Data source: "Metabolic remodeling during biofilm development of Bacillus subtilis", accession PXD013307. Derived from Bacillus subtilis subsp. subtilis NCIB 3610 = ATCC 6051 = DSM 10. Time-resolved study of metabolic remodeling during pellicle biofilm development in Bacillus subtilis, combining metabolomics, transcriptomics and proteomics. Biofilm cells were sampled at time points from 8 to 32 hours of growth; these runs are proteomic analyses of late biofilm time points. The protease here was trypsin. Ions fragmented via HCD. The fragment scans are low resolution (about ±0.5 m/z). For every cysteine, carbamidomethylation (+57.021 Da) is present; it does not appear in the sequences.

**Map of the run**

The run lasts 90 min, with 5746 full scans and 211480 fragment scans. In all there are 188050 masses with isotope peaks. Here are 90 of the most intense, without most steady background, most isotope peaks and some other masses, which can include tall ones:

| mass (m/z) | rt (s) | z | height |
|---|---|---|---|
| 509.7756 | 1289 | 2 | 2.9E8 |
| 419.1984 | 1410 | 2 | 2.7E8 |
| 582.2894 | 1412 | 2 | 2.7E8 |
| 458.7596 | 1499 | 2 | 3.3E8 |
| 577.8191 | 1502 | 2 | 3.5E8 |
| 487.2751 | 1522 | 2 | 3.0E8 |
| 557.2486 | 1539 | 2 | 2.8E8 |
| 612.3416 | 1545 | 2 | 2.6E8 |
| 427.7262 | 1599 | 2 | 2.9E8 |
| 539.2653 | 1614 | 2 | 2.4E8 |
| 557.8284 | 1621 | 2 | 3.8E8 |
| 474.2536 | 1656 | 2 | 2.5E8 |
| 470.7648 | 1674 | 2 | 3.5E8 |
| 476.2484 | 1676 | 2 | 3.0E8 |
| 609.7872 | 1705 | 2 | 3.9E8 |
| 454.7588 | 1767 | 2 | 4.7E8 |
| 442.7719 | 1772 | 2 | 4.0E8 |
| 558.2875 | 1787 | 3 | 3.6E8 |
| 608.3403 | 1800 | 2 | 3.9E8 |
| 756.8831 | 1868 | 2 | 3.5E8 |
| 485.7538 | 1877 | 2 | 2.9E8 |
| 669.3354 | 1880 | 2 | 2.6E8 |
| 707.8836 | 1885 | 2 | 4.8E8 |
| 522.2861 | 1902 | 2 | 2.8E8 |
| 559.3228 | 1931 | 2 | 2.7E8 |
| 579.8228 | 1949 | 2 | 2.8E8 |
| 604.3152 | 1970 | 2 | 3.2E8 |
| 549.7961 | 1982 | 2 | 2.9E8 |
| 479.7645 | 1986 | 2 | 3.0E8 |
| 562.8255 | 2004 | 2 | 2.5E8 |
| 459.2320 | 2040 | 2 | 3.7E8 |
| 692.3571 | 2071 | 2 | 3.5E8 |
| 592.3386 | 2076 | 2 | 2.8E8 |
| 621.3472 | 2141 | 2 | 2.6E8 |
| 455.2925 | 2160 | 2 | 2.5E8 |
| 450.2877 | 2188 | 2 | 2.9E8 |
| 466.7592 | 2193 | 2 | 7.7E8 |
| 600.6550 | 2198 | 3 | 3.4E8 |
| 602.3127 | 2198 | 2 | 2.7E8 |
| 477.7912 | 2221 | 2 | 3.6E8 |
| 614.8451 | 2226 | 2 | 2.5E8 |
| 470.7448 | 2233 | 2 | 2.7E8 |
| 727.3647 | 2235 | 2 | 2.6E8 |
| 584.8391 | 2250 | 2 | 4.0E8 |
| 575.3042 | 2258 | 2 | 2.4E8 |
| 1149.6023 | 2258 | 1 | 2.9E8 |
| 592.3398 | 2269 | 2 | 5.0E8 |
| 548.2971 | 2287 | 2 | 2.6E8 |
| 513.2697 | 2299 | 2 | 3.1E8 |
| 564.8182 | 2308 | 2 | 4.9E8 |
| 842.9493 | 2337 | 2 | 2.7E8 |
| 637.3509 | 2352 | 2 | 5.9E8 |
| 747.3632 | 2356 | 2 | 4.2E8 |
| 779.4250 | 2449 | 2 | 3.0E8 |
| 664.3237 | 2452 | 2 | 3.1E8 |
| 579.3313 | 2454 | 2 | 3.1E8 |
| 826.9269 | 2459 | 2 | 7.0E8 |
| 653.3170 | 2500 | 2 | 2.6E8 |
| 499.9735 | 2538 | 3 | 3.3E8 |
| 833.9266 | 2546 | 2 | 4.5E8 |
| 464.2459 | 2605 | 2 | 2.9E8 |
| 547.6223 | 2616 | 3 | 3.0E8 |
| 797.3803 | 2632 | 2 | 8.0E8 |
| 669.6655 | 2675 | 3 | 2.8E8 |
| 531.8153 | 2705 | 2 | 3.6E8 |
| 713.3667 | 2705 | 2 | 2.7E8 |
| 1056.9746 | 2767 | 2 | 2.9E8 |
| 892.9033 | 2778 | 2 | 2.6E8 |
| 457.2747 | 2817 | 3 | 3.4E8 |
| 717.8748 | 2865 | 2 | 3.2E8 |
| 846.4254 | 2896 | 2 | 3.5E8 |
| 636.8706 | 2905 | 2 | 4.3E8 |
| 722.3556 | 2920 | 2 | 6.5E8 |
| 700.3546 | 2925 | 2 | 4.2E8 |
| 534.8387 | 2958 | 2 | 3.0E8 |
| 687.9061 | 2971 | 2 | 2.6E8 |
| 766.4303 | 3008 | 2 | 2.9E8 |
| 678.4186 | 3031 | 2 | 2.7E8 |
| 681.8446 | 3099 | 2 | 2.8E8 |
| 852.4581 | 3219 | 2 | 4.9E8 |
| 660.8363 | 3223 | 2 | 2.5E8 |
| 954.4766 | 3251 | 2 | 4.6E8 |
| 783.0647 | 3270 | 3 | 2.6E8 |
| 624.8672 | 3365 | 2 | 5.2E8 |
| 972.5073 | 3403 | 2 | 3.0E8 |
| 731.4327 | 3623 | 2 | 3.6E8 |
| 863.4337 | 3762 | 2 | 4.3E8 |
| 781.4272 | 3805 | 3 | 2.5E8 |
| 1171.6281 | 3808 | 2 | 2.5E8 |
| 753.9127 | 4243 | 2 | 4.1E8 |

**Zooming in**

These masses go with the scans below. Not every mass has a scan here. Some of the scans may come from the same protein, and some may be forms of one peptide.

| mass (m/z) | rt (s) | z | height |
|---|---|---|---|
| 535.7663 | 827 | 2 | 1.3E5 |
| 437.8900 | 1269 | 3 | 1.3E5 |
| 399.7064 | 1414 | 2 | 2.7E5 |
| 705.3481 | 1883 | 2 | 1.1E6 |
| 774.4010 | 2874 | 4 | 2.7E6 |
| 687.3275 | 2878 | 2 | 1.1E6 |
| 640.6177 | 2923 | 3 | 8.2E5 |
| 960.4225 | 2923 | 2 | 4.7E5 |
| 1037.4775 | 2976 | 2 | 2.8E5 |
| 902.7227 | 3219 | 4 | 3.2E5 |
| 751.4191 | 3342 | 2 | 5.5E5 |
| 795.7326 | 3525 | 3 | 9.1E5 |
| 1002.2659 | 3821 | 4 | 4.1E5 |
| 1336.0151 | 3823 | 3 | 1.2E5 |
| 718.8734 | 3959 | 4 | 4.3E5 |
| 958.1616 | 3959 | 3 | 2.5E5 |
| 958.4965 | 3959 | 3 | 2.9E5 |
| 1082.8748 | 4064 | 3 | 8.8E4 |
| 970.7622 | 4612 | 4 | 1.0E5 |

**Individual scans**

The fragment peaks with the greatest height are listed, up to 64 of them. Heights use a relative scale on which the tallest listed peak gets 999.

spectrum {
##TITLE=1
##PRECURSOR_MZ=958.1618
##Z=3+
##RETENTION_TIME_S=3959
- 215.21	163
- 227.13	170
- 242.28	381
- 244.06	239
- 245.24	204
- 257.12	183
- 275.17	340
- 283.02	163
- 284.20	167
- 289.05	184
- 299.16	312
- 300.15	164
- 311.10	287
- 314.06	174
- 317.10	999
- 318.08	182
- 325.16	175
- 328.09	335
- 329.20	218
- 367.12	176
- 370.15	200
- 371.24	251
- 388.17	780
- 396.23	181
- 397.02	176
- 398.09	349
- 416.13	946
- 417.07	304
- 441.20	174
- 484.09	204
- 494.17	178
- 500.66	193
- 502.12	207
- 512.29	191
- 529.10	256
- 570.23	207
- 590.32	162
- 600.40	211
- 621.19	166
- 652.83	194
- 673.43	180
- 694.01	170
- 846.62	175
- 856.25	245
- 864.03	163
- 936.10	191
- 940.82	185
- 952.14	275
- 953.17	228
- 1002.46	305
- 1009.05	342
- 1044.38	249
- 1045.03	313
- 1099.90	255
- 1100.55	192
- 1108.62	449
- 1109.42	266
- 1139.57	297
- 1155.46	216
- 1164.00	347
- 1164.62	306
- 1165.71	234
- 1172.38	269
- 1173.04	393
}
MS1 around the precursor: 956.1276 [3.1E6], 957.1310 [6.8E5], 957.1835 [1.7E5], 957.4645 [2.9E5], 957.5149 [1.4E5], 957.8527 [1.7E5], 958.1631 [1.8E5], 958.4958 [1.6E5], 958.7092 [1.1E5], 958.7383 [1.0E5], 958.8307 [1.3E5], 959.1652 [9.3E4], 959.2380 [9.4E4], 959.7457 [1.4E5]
First choice: DSNVIQQALTNAEYWHGVMDVIIKK
ID confidence: secure, 99%
Lower-ranked matches: none
Fragment ions:
317.10,b3
416.13,b4
388.17,y3
1108.62,y19 2+
1173.04,y20 2+
398.09,b4-H2O
1009.05,y17 2+
275.17,y2
1045.03,y18 2+
1002.46,y9
417.07,b4 M+1
1139.57,y10
529.10,b5
856.25,b8
600.40,y5
570.23,y10 2+
936.10,b16 2+
289.05,a3
257.12,y2-H2O

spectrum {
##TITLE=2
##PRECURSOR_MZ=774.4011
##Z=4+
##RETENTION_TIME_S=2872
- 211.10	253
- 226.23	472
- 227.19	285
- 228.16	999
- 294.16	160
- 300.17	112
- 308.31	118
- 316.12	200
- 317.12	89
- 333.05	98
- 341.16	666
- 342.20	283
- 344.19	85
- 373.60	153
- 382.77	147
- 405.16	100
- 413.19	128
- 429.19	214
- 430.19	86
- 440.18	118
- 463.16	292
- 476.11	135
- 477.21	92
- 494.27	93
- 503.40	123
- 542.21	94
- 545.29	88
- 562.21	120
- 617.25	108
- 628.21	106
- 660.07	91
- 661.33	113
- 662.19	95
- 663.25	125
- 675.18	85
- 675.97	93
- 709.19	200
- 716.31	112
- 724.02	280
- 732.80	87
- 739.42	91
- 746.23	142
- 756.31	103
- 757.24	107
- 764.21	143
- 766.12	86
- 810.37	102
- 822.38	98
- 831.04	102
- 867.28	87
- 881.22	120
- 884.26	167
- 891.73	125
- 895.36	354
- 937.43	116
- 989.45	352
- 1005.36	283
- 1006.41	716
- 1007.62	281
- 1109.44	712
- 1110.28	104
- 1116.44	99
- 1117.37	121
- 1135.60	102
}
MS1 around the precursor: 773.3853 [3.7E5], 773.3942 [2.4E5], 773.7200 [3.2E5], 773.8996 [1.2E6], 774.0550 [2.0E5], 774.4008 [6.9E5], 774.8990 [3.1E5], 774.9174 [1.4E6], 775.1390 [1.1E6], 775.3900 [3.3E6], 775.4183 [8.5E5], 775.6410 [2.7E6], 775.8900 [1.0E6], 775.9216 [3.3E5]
First choice: AYDLVSIEDISRAAGYSKGAFYVHFVSK via the M+1 peak
ID confidence: uncertain, 55%
Lower-ranked matches: other (uncertain, 45%)
Fragment ions:
1006.41,b9
463.16,b4
562.21,b5
716.31,y6
617.25,y5
831.04,y15 2+

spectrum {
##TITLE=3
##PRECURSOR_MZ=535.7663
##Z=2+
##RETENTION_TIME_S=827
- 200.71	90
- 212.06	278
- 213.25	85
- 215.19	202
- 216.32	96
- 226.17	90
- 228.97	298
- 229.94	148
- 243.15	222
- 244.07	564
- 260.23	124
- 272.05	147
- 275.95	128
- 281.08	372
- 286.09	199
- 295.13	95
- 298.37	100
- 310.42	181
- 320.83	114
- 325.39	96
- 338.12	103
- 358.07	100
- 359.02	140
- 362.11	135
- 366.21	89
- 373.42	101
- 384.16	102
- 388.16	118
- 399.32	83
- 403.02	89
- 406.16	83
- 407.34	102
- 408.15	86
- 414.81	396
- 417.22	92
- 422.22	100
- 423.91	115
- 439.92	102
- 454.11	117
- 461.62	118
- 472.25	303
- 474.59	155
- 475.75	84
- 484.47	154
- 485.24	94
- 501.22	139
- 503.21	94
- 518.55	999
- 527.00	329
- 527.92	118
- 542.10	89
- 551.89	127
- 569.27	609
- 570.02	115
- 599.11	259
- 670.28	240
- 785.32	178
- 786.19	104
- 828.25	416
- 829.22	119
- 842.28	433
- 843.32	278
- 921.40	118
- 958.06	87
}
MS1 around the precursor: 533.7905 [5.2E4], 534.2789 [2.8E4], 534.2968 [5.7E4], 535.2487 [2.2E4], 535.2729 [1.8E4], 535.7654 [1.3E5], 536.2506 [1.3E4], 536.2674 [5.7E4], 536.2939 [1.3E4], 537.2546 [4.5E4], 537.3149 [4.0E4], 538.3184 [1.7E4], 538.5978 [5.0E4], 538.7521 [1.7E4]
First choice: IETQGHETR
ID confidence: secure, 98%
Lower-ranked matches: none
Fragment ions:
828.25,y7
414.81,y7 2+
527.00,prec-H2O 2+
472.25,b4
599.11,y5
243.15,b2
215.19,a2
275.95,y2
829.22,y7 M+1
388.16,y3-NH3
454.11,b4-H2O
542.10,y4

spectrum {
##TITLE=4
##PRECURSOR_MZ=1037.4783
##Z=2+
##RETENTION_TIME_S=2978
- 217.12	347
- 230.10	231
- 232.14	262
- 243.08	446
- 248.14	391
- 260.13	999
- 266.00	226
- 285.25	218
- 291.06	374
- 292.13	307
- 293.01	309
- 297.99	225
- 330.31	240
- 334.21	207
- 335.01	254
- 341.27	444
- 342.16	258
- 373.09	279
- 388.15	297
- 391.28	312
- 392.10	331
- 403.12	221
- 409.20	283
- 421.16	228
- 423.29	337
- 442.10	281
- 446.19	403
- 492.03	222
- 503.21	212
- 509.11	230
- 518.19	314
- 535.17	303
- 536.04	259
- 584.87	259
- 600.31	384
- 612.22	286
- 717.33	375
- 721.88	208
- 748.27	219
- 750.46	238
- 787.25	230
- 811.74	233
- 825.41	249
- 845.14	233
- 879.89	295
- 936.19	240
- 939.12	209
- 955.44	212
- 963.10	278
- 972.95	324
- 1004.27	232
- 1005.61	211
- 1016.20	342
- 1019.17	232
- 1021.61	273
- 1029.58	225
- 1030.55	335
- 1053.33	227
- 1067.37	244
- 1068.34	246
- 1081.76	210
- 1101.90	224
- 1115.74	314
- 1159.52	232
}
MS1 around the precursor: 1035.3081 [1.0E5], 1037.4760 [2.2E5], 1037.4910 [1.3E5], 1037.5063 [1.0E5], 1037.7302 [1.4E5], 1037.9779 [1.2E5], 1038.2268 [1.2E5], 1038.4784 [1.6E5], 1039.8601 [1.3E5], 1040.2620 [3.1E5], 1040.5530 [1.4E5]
First choice: unidentified

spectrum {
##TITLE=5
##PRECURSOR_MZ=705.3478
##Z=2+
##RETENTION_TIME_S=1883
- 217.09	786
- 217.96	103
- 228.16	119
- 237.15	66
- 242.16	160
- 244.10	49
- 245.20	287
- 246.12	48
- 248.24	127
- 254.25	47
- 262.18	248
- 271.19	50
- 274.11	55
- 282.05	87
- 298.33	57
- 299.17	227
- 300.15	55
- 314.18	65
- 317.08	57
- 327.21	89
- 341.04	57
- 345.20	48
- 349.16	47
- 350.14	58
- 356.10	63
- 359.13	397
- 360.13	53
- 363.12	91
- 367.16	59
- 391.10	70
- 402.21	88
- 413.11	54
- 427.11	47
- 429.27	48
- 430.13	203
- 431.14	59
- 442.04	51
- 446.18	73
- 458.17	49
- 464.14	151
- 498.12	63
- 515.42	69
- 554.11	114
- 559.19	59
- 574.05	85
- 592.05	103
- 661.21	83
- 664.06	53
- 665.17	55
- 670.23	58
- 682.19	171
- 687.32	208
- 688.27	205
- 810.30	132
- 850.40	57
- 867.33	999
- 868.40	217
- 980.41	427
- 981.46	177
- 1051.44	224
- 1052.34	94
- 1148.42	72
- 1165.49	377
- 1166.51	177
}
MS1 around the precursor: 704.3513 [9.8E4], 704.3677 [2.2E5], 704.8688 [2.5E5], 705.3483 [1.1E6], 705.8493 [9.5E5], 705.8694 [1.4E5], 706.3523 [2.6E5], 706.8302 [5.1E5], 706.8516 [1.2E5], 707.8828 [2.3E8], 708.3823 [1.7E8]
First choice: MINALGQQYESR
ID confidence: secure, 99%
Lower-ranked matches: none
Fragment ions:
867.33,y7
217.09,a2
980.41,y8
359.13,b3
1165.49,y10
245.20,b2
262.18,y2
1051.44,y9
868.40,y7 M+1
430.13,b4
1166.51,y10 M+1
981.46,y8 M+1
682.19,y5
810.30,y6
554.11,y4
1052.34,y9 M+1
402.21,a4
391.10,y3
431.14,b4 M+1
341.04,b3-H2O
850.40,y7-NH3
665.17,y5-NH3
413.11,b4-NH3
360.13,b3 M+1
244.10,y2-H2O

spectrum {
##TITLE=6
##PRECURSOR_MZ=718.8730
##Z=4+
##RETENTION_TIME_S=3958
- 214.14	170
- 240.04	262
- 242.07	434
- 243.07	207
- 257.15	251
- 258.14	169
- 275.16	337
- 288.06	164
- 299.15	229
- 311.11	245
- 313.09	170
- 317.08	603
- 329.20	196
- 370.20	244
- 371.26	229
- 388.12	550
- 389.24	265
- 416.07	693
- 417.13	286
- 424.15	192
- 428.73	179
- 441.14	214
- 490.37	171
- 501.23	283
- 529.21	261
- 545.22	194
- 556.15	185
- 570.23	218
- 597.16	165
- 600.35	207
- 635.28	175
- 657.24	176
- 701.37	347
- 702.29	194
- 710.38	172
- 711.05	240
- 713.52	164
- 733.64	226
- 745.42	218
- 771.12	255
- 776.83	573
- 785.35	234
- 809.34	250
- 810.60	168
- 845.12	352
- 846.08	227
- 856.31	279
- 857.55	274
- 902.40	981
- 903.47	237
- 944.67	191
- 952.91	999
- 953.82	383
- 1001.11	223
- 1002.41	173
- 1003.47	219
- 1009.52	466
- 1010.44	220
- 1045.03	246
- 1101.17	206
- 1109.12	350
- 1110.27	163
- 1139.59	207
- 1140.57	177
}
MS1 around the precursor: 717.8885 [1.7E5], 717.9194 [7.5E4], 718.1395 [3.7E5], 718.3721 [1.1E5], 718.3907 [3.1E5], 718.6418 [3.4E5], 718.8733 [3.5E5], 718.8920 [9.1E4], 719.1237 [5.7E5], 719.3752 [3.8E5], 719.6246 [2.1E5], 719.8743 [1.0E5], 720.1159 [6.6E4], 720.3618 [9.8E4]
The same neutral mass as scan 1, at another charge and at about the same time. Shared peaks include that scan's b8, y2, y3, y5, y9, y10, y10 2+ and y17 2+.
First choice: DSNVIQQALTNAEYWHGVMDVIIKK
ID confidence: secure, 99%
Lower-ranked matches: none
Fragment ions:
952.91,y16 2+
902.40,y15 2+
416.07,b4
317.08,b3
388.12,y3
1009.52,y17 2+
845.12,y14 2+
275.16,y2
501.23,y4
856.31,b8
529.21,b5
257.15,y2-H2O
809.34,y13 2+
370.20,y3-H2O
785.35,b7
570.23,y10 2+
600.35,y5
1139.59,y10
1140.57,y10 M+1
657.24,b6
1002.41,y9

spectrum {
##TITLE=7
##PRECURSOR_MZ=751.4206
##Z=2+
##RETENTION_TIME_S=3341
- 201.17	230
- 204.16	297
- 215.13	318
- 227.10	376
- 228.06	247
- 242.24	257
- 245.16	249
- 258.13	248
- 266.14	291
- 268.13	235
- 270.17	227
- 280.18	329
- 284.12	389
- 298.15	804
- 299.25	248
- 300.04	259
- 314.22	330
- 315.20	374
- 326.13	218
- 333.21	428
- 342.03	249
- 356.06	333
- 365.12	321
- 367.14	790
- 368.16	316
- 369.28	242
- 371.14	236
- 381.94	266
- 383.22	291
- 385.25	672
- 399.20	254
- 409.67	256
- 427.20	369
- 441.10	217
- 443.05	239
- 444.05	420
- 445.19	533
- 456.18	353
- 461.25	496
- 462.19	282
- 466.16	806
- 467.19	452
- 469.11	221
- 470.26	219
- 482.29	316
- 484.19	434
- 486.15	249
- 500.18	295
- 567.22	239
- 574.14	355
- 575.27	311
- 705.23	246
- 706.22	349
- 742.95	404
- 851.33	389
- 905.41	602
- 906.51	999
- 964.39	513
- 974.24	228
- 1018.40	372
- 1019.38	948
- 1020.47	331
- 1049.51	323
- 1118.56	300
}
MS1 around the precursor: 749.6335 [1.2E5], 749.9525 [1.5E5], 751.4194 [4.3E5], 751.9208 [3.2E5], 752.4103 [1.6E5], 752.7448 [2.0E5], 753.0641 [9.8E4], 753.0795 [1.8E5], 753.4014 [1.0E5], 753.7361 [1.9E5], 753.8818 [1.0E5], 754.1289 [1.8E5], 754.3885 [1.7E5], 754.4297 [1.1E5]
First choice: TPVSVISLMIQEGK
ID confidence: secure, 99%
Lower-ranked matches: none
Fragment ions:
466.16,b5-H2O
298.15,b3
367.14,b4-H2O
385.25,b4
905.41,y8
461.25,y4
484.19,b5
333.21,y3
1018.40,y9
574.14,y5
280.18,b3-H2O
204.16,y2
409.67,y7 2+
705.23,y6
270.17,a3

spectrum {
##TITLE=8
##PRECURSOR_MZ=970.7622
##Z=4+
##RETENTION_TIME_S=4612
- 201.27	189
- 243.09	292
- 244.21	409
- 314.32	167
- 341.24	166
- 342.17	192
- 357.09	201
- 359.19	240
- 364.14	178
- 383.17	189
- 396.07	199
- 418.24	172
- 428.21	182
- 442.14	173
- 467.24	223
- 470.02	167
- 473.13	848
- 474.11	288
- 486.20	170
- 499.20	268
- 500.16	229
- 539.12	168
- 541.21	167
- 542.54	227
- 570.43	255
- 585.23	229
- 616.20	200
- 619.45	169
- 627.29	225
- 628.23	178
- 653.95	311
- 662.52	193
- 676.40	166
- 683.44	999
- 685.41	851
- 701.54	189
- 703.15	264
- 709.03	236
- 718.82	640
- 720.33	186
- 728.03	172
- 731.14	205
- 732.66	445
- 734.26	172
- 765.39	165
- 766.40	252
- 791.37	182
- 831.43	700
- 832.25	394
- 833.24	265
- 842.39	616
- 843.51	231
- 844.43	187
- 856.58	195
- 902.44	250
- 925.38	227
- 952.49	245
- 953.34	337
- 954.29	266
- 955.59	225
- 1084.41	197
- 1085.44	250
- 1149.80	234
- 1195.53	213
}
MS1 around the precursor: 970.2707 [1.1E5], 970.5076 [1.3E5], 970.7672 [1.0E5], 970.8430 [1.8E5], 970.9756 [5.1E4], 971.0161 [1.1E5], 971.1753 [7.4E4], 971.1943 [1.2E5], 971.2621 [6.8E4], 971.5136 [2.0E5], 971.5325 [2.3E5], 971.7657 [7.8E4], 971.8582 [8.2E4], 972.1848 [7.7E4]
First choice: not identified

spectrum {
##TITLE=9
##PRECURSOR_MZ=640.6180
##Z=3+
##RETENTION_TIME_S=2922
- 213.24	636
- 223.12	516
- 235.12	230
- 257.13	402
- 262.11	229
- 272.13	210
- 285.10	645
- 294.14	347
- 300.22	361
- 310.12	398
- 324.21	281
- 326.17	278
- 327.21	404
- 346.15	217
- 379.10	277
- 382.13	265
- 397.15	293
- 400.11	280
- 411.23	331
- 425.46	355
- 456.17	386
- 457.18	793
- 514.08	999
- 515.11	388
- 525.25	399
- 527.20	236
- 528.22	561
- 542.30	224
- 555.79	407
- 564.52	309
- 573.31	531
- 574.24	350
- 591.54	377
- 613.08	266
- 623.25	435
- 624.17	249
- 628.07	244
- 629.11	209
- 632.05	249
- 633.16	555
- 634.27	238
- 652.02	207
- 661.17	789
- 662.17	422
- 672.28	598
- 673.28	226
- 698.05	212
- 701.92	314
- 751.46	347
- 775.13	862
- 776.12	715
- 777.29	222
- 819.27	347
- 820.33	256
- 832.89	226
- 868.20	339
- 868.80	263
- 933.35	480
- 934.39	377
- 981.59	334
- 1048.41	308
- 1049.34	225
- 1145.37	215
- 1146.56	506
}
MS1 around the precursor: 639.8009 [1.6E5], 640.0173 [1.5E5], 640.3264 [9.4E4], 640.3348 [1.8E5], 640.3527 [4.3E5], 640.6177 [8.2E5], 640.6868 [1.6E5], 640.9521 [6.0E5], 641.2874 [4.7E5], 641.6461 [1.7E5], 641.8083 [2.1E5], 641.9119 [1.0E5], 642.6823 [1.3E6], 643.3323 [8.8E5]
First choice: HFDGGFNPDNFFNTYK
ID confidence: secure, 99%
Lower-ranked matches: none
Fragment ions:
514.08,b5
457.18,b4
661.17,b6
285.10,b2
672.28,y5
573.31,y9 2+
933.35,y7
662.17,b6 M+1
257.13,a2
525.25,y4
310.12,y2
515.11,b5 M+1
819.27,y6
411.23,y3
1048.41,y8
400.11,b3
382.13,b3-H2O
673.28,y5 M+1
1049.34,y8 M+1
542.30,b10-H2O 2+
1145.37,y9
698.05,b12 2+

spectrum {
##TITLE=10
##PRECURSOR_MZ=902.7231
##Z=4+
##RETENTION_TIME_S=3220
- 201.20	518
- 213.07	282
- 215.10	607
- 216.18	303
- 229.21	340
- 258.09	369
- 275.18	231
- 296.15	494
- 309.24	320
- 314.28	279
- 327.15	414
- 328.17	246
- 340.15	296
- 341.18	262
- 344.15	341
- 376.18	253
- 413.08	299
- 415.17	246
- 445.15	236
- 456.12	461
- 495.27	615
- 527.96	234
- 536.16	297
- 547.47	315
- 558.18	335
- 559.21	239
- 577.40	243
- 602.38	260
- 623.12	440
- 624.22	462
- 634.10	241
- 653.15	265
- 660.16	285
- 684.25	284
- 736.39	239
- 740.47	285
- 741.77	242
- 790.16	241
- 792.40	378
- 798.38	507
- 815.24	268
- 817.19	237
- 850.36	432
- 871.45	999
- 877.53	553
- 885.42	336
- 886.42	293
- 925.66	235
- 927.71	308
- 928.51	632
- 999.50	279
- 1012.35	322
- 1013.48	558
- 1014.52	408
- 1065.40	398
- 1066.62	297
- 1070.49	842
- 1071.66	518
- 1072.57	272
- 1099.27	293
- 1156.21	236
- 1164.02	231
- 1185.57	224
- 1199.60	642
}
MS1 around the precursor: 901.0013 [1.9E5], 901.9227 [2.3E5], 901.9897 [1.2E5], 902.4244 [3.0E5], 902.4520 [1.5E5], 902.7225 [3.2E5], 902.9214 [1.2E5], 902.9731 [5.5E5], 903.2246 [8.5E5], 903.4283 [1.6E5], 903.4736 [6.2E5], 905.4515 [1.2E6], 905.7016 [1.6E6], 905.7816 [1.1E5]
First choice: ITVEDLGKPIHYIDFLPTQEVEGYNIQGYKK
ID confidence: secure, 99%
Lower-ranked matches: none
Fragment ions:
871.45,b15 2+
1070.49,y9
1199.60,y10
495.27,y4
215.10,b2
1013.48,y8
877.53,y15 2+
1071.66,y9 M+1
296.15,b3-H2O
623.12,y16 3+ or y5
850.36,y7
1014.52,y8 M+1
1065.40,y18 2+
558.18,b5
740.47,b13 2+
314.28,b3
602.38,b11 2+
415.17,a4
736.39,y6
275.18,y2
1185.57,b11-H2O

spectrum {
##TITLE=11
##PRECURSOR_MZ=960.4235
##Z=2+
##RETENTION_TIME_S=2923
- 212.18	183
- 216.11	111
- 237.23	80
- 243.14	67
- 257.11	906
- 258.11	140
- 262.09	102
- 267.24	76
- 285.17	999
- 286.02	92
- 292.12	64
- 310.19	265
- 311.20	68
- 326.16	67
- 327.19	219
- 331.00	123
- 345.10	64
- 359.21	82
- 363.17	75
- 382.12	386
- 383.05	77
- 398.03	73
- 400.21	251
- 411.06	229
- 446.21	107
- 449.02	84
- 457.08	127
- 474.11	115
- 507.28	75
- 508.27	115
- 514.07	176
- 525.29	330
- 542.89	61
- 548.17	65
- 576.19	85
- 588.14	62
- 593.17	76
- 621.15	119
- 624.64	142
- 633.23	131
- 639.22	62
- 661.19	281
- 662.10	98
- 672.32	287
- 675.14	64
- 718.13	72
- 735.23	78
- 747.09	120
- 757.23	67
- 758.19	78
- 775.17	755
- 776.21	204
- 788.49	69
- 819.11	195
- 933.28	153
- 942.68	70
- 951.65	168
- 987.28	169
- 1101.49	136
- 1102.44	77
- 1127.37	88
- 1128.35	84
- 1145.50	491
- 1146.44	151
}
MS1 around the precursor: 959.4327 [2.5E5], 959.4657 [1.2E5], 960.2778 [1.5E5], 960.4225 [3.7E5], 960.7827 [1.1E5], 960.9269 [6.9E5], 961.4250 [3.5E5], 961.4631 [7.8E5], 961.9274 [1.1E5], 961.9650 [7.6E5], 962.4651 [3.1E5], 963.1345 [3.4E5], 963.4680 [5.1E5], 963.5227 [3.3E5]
Same neutral mass as scan 9, at another charge and at about the same time. Recurring here: scan 9's b6, y2, y3, y4, y5, y6, y7 and y9.
First choice: HFDGGFNPDNFFNTYK
ID confidence: secure, 99%
Lower-ranked matches: none
Fragment ions:
285.17,b2
257.11,a2
775.17,b7
1145.50,y9
382.12,b3-H2O
525.29,y4
672.32,y5
661.19,b6
310.19,y2
400.21,b3
411.06,y3
776.21,b7 M+1
819.11,y6
514.07,b5
987.28,b9
951.65,prec-H2O 2+
933.28,y7
1146.44,y9 M+1
1101.49,b10
633.23,a6
457.08,b4
747.09,a7
662.10,b6 M+1
1127.37,y9-H2O
758.19,b7-NH3
1102.44,b10 M+1
383.05,b3-H2O M+1
267.24,b2-H2O
507.28,y4-H2O
757.23,b7-H2O
292.12,y2-H2O

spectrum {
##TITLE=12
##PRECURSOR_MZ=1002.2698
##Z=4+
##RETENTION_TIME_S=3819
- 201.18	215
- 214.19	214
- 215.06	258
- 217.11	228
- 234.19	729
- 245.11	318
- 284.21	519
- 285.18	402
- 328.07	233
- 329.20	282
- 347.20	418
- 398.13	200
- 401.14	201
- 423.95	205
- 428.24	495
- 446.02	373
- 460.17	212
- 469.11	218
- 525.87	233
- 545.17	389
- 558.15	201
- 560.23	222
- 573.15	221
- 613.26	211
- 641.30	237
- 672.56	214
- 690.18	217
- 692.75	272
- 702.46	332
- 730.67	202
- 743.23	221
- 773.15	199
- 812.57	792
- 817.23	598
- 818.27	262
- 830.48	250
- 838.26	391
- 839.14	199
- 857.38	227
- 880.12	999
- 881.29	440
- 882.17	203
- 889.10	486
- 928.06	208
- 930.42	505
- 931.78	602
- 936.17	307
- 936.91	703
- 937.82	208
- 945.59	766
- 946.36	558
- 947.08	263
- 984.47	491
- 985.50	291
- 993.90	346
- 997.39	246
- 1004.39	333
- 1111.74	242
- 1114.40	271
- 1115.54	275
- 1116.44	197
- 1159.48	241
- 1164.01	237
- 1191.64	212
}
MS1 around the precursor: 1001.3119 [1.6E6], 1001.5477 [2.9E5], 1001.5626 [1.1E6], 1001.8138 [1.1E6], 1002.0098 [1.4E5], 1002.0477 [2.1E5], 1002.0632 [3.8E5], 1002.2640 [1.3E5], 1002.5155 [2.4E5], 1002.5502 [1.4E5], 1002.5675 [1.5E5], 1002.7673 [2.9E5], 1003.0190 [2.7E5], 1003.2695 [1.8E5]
First choice: IYQLNKDEHIEEYTIPFSNVIESEIALDNQIISK
ID confidence: secure, 99%
Lower-ranked matches: none
Fragment ions:
945.59,b15 2+
234.19,y2
936.91,y17 2+
817.23,y7
930.42,y8
889.10,b14 2+
347.20,y3
838.26,b13 2+
993.90,b16 2+
1004.39,b8
702.46,y6
329.20,y3-H2O
1115.54,y20 2+
1114.40,y10
818.27,y7 M+1
217.11,y2-NH3
857.38,b7-H2O
460.17,y4
928.06,y17-H2O 2+

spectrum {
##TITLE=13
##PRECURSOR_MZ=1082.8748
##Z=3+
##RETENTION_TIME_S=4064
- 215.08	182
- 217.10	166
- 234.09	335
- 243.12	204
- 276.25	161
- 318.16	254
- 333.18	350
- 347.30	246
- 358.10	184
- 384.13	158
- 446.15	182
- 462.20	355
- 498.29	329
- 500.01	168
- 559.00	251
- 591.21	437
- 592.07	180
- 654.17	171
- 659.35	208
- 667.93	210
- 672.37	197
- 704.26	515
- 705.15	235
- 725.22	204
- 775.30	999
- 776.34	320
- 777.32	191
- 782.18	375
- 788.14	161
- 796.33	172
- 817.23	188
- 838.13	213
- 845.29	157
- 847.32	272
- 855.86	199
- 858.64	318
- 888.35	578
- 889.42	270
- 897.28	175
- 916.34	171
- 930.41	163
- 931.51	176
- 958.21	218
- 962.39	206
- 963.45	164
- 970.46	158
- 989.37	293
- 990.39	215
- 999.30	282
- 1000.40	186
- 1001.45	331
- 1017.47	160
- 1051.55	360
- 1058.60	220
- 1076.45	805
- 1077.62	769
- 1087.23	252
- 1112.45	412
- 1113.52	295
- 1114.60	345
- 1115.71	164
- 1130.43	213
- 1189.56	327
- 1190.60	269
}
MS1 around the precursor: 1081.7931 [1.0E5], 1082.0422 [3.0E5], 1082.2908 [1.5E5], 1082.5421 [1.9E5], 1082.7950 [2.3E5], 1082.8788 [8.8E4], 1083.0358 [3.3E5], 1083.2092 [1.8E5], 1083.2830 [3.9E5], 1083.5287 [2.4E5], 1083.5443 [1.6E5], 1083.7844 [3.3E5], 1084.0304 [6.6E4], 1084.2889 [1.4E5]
Compared with scan 12, this peptide measures about 759.45 Da lighter. Shared peaks include that scan's y2, y3, y7, y8 and y10.
First choice: DEHIEEYTIPFSNVIESEIALDNQIISK
ID confidence: probable, 90%
Lower-ranked matches: none
Fragment ions:
1112.45,b9-H2O
1114.60,y10
234.09,y2
1001.45,y9
1113.52,b9-H2O M+1
989.37,a8
999.30,b8-H2O
347.30,y3
1130.43,b9
838.13,b14 2+
817.23,y7
1000.40,b8-H2O M+1
916.34,b7
217.10,a2 or y2-NH3
930.41,y8
1017.47,b8

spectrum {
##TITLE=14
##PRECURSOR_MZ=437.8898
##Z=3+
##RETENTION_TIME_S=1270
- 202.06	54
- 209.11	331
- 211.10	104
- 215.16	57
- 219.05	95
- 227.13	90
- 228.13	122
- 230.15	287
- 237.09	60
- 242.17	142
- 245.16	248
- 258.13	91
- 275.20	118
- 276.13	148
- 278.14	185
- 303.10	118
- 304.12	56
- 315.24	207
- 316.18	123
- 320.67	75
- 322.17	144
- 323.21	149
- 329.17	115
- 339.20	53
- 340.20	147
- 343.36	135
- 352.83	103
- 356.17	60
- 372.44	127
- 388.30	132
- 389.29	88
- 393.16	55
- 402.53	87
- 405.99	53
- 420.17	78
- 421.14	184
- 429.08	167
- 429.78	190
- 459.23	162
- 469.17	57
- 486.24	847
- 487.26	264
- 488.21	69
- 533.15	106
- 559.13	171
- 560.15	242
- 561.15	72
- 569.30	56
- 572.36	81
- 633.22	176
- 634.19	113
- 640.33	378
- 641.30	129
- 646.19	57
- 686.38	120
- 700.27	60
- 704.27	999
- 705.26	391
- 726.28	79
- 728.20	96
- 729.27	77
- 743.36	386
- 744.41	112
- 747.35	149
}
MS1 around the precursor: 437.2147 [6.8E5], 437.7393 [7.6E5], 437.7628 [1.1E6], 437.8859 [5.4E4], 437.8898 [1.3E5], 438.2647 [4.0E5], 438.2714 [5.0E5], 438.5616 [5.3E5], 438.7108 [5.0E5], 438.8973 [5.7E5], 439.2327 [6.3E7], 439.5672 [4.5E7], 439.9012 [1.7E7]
First choice: no peptide assigned

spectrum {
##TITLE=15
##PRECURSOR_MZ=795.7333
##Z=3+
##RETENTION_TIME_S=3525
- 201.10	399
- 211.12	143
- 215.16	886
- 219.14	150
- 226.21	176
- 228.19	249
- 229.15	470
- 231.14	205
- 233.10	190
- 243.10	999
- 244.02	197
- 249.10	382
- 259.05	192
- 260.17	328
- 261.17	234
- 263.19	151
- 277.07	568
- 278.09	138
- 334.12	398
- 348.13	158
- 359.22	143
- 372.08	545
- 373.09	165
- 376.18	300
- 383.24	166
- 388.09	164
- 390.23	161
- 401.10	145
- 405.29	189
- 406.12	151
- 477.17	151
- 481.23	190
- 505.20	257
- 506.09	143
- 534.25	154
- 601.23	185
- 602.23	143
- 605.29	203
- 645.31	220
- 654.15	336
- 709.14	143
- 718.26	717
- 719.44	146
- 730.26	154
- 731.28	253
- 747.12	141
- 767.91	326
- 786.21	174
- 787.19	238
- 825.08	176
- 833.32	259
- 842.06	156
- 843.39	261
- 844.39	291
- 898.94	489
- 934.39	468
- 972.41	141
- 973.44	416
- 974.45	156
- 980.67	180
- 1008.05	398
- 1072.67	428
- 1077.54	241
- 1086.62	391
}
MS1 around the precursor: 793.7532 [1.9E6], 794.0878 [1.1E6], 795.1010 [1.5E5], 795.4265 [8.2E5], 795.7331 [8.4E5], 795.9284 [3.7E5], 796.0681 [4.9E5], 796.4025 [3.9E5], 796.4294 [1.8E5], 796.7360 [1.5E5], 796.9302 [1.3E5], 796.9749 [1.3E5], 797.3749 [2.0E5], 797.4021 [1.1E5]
First choice: LEEFAFDVKPQTFDLAEMVR
ID confidence: secure, 99%
Lower-ranked matches: none
Fragment ions:
243.10,b2
215.16,a2
718.26,y6
372.08,b3
898.94,y15 2+
934.39,y16 2+
654.15,y11 2+
767.91,y13 2+ or b13-H2O 2+
833.32,y7
605.29,y5 or y10 2+
405.29,y3
825.08,y14 2+
373.09,b3 M+1
388.09,y3-NH3
534.25,y4
719.44,y6 M+1

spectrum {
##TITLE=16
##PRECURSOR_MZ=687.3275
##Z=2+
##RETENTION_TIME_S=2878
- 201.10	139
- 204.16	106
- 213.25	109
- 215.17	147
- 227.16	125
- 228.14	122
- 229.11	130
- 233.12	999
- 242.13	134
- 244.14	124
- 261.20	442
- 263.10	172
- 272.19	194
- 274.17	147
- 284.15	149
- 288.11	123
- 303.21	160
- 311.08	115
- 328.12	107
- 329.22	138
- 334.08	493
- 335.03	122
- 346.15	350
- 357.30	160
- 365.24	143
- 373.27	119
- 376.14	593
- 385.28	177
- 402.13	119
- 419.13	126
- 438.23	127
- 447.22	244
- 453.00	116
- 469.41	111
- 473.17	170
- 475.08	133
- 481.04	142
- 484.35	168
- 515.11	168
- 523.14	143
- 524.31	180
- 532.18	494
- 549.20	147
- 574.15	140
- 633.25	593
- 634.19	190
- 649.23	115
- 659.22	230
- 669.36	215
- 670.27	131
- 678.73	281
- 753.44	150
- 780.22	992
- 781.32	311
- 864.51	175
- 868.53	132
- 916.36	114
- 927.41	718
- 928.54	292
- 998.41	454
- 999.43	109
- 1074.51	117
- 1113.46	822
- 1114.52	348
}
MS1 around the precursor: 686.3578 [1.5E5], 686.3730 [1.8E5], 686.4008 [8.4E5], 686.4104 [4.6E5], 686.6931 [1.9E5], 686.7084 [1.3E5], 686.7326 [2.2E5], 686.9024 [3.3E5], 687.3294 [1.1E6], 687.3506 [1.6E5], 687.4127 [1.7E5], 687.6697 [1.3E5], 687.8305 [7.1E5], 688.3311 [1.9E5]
First choice: IFDAFFTGENGR
ID confidence: secure, 99%
Lower-ranked matches: none
Fragment ions:
233.12,a2
780.22,y7
1113.46,y10
927.41,y8
633.25,y6
376.14,b3
532.18,y5
998.41,y9
261.20,b2
346.15,y3
1114.52,y10 M+1
781.32,y7 M+1
928.54,y8 M+1
447.22,b4
634.19,y6 M+1
475.08,y4
419.13,a4
999.43,y9 M+1
328.12,y3-H2O

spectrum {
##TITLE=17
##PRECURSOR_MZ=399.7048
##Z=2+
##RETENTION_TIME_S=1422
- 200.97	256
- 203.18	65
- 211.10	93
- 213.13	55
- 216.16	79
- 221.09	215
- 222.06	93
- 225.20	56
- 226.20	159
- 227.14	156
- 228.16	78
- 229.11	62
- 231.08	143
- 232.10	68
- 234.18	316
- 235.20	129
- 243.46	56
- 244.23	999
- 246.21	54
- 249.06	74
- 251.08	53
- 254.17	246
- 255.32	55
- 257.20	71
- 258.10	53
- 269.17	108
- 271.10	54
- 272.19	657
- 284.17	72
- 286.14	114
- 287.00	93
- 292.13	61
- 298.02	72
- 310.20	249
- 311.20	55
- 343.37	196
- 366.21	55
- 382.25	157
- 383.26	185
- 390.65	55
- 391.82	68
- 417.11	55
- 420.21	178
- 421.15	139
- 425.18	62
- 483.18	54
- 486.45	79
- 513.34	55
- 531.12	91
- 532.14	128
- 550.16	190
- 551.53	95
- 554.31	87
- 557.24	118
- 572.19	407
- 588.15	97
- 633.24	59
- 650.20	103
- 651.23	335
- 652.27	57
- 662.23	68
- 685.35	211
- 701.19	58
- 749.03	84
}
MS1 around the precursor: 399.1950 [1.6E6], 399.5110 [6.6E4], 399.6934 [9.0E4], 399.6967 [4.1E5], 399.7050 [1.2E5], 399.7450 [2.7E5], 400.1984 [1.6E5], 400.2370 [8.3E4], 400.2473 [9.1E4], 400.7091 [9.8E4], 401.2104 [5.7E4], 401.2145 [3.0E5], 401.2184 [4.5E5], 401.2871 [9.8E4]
First choice: no confident match

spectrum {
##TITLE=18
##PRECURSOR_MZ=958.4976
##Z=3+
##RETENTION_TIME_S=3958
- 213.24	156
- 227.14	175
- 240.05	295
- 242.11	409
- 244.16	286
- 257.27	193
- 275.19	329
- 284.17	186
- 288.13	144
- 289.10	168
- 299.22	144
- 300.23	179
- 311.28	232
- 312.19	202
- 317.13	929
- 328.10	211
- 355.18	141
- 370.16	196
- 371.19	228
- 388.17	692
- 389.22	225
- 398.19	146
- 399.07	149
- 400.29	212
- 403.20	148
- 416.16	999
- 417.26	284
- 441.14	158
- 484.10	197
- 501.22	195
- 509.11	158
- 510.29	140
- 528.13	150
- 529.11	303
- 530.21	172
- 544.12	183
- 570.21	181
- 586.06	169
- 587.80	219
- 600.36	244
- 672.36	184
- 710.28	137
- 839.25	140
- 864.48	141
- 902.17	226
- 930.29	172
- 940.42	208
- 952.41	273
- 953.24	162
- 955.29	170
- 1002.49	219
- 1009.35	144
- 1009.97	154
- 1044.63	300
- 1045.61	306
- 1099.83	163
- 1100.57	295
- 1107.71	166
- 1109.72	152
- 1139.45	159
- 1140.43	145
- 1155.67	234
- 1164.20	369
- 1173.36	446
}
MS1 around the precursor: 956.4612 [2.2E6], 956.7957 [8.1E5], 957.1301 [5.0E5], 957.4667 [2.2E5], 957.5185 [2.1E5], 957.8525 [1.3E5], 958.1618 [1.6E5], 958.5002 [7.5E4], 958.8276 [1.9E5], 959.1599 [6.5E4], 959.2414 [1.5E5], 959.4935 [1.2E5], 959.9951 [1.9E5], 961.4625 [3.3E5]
First choice: DSNVIQQALTNAEYWHGVMDVIIKK via the M+1 peak
ID confidence: probable, 95%
Lower-ranked matches: none
Fragment ions:
416.16,b4
317.13,b3
388.17,y3
275.19,y2
529.11,b5
1044.63,y18 2+
417.26,b4 M+1
600.36,y5
371.19,y3-NH3
902.17,y15 2+
389.22,y3 M+1
1002.49,y9
370.16,y3-H2O
501.22,y4
289.10,a3
1139.45,y10
399.07,b4-NH3
1009.35,y17 2+
839.25,b8-NH3

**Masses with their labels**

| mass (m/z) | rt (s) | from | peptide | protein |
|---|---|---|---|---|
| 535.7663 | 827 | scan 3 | IETQGHETR | yvcQ |
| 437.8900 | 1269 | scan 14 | unassigned | - |
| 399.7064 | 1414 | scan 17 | unassigned | - |
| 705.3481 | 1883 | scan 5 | MINALGQQYESR | yvcQ |
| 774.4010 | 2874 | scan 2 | AYDLVSIEDISRAAGYSKGAFYVHFVSK via the M+1 peak (uncertain) | - |
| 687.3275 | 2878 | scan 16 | IFDAFFTGENGR | yvcQ |
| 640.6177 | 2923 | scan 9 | HFDGGFNPDNFFNTYK | yomJ |
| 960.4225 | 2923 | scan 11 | HFDGGFNPDNFFNTYK | yomJ |
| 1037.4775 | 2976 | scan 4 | unassigned | - |
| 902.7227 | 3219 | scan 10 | ITVEDLGKPIHYIDFLPTQEVEGYNIQGYKK | yomJ |
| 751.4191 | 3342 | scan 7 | TPVSVISLMIQEGK | yvcQ |
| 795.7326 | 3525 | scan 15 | LEEFAFDVKPQTFDLAEMVR | yvcQ |
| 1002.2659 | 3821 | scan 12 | IYQLNKDEHIEEYTIPFSNVIESEIALDNQIISK | yomJ |
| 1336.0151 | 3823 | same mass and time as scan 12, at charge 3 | IYQLNKDEHIEEYTIPFSNVIESEIALDNQIISK | yomJ |
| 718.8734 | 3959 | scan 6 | DSNVIQQALTNAEYWHGVMDVIIKK | yomJ |
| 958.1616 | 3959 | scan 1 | DSNVIQQALTNAEYWHGVMDVIIKK | yomJ |
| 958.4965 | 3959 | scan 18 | DSNVIQQALTNAEYWHGVMDVIIKK via the M+1 peak | yomJ |
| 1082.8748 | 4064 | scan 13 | DEHIEEYTIPFSNVIESEIALDNQIISK | yomJ |
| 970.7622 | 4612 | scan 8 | unassigned | - |

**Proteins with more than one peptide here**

- Scans 1, 6, 9, 10, 11, 12, 13 and 18: 5 peptides of SPbeta prophage-derived uncharacterized membrane protein YomJ (yomJ, O31975). These scans cover residues 64-79, 93-126 and 166-221 of its 227 residues.
- Scans 3, 5, 7, 15 and 16: 5 peptides of Sensor histidine kinase YvcQ (yvcQ, O06979). These scans cover residues 105-116, 140-153, 187-206, 268-276 and 294-305 of its 356 residues.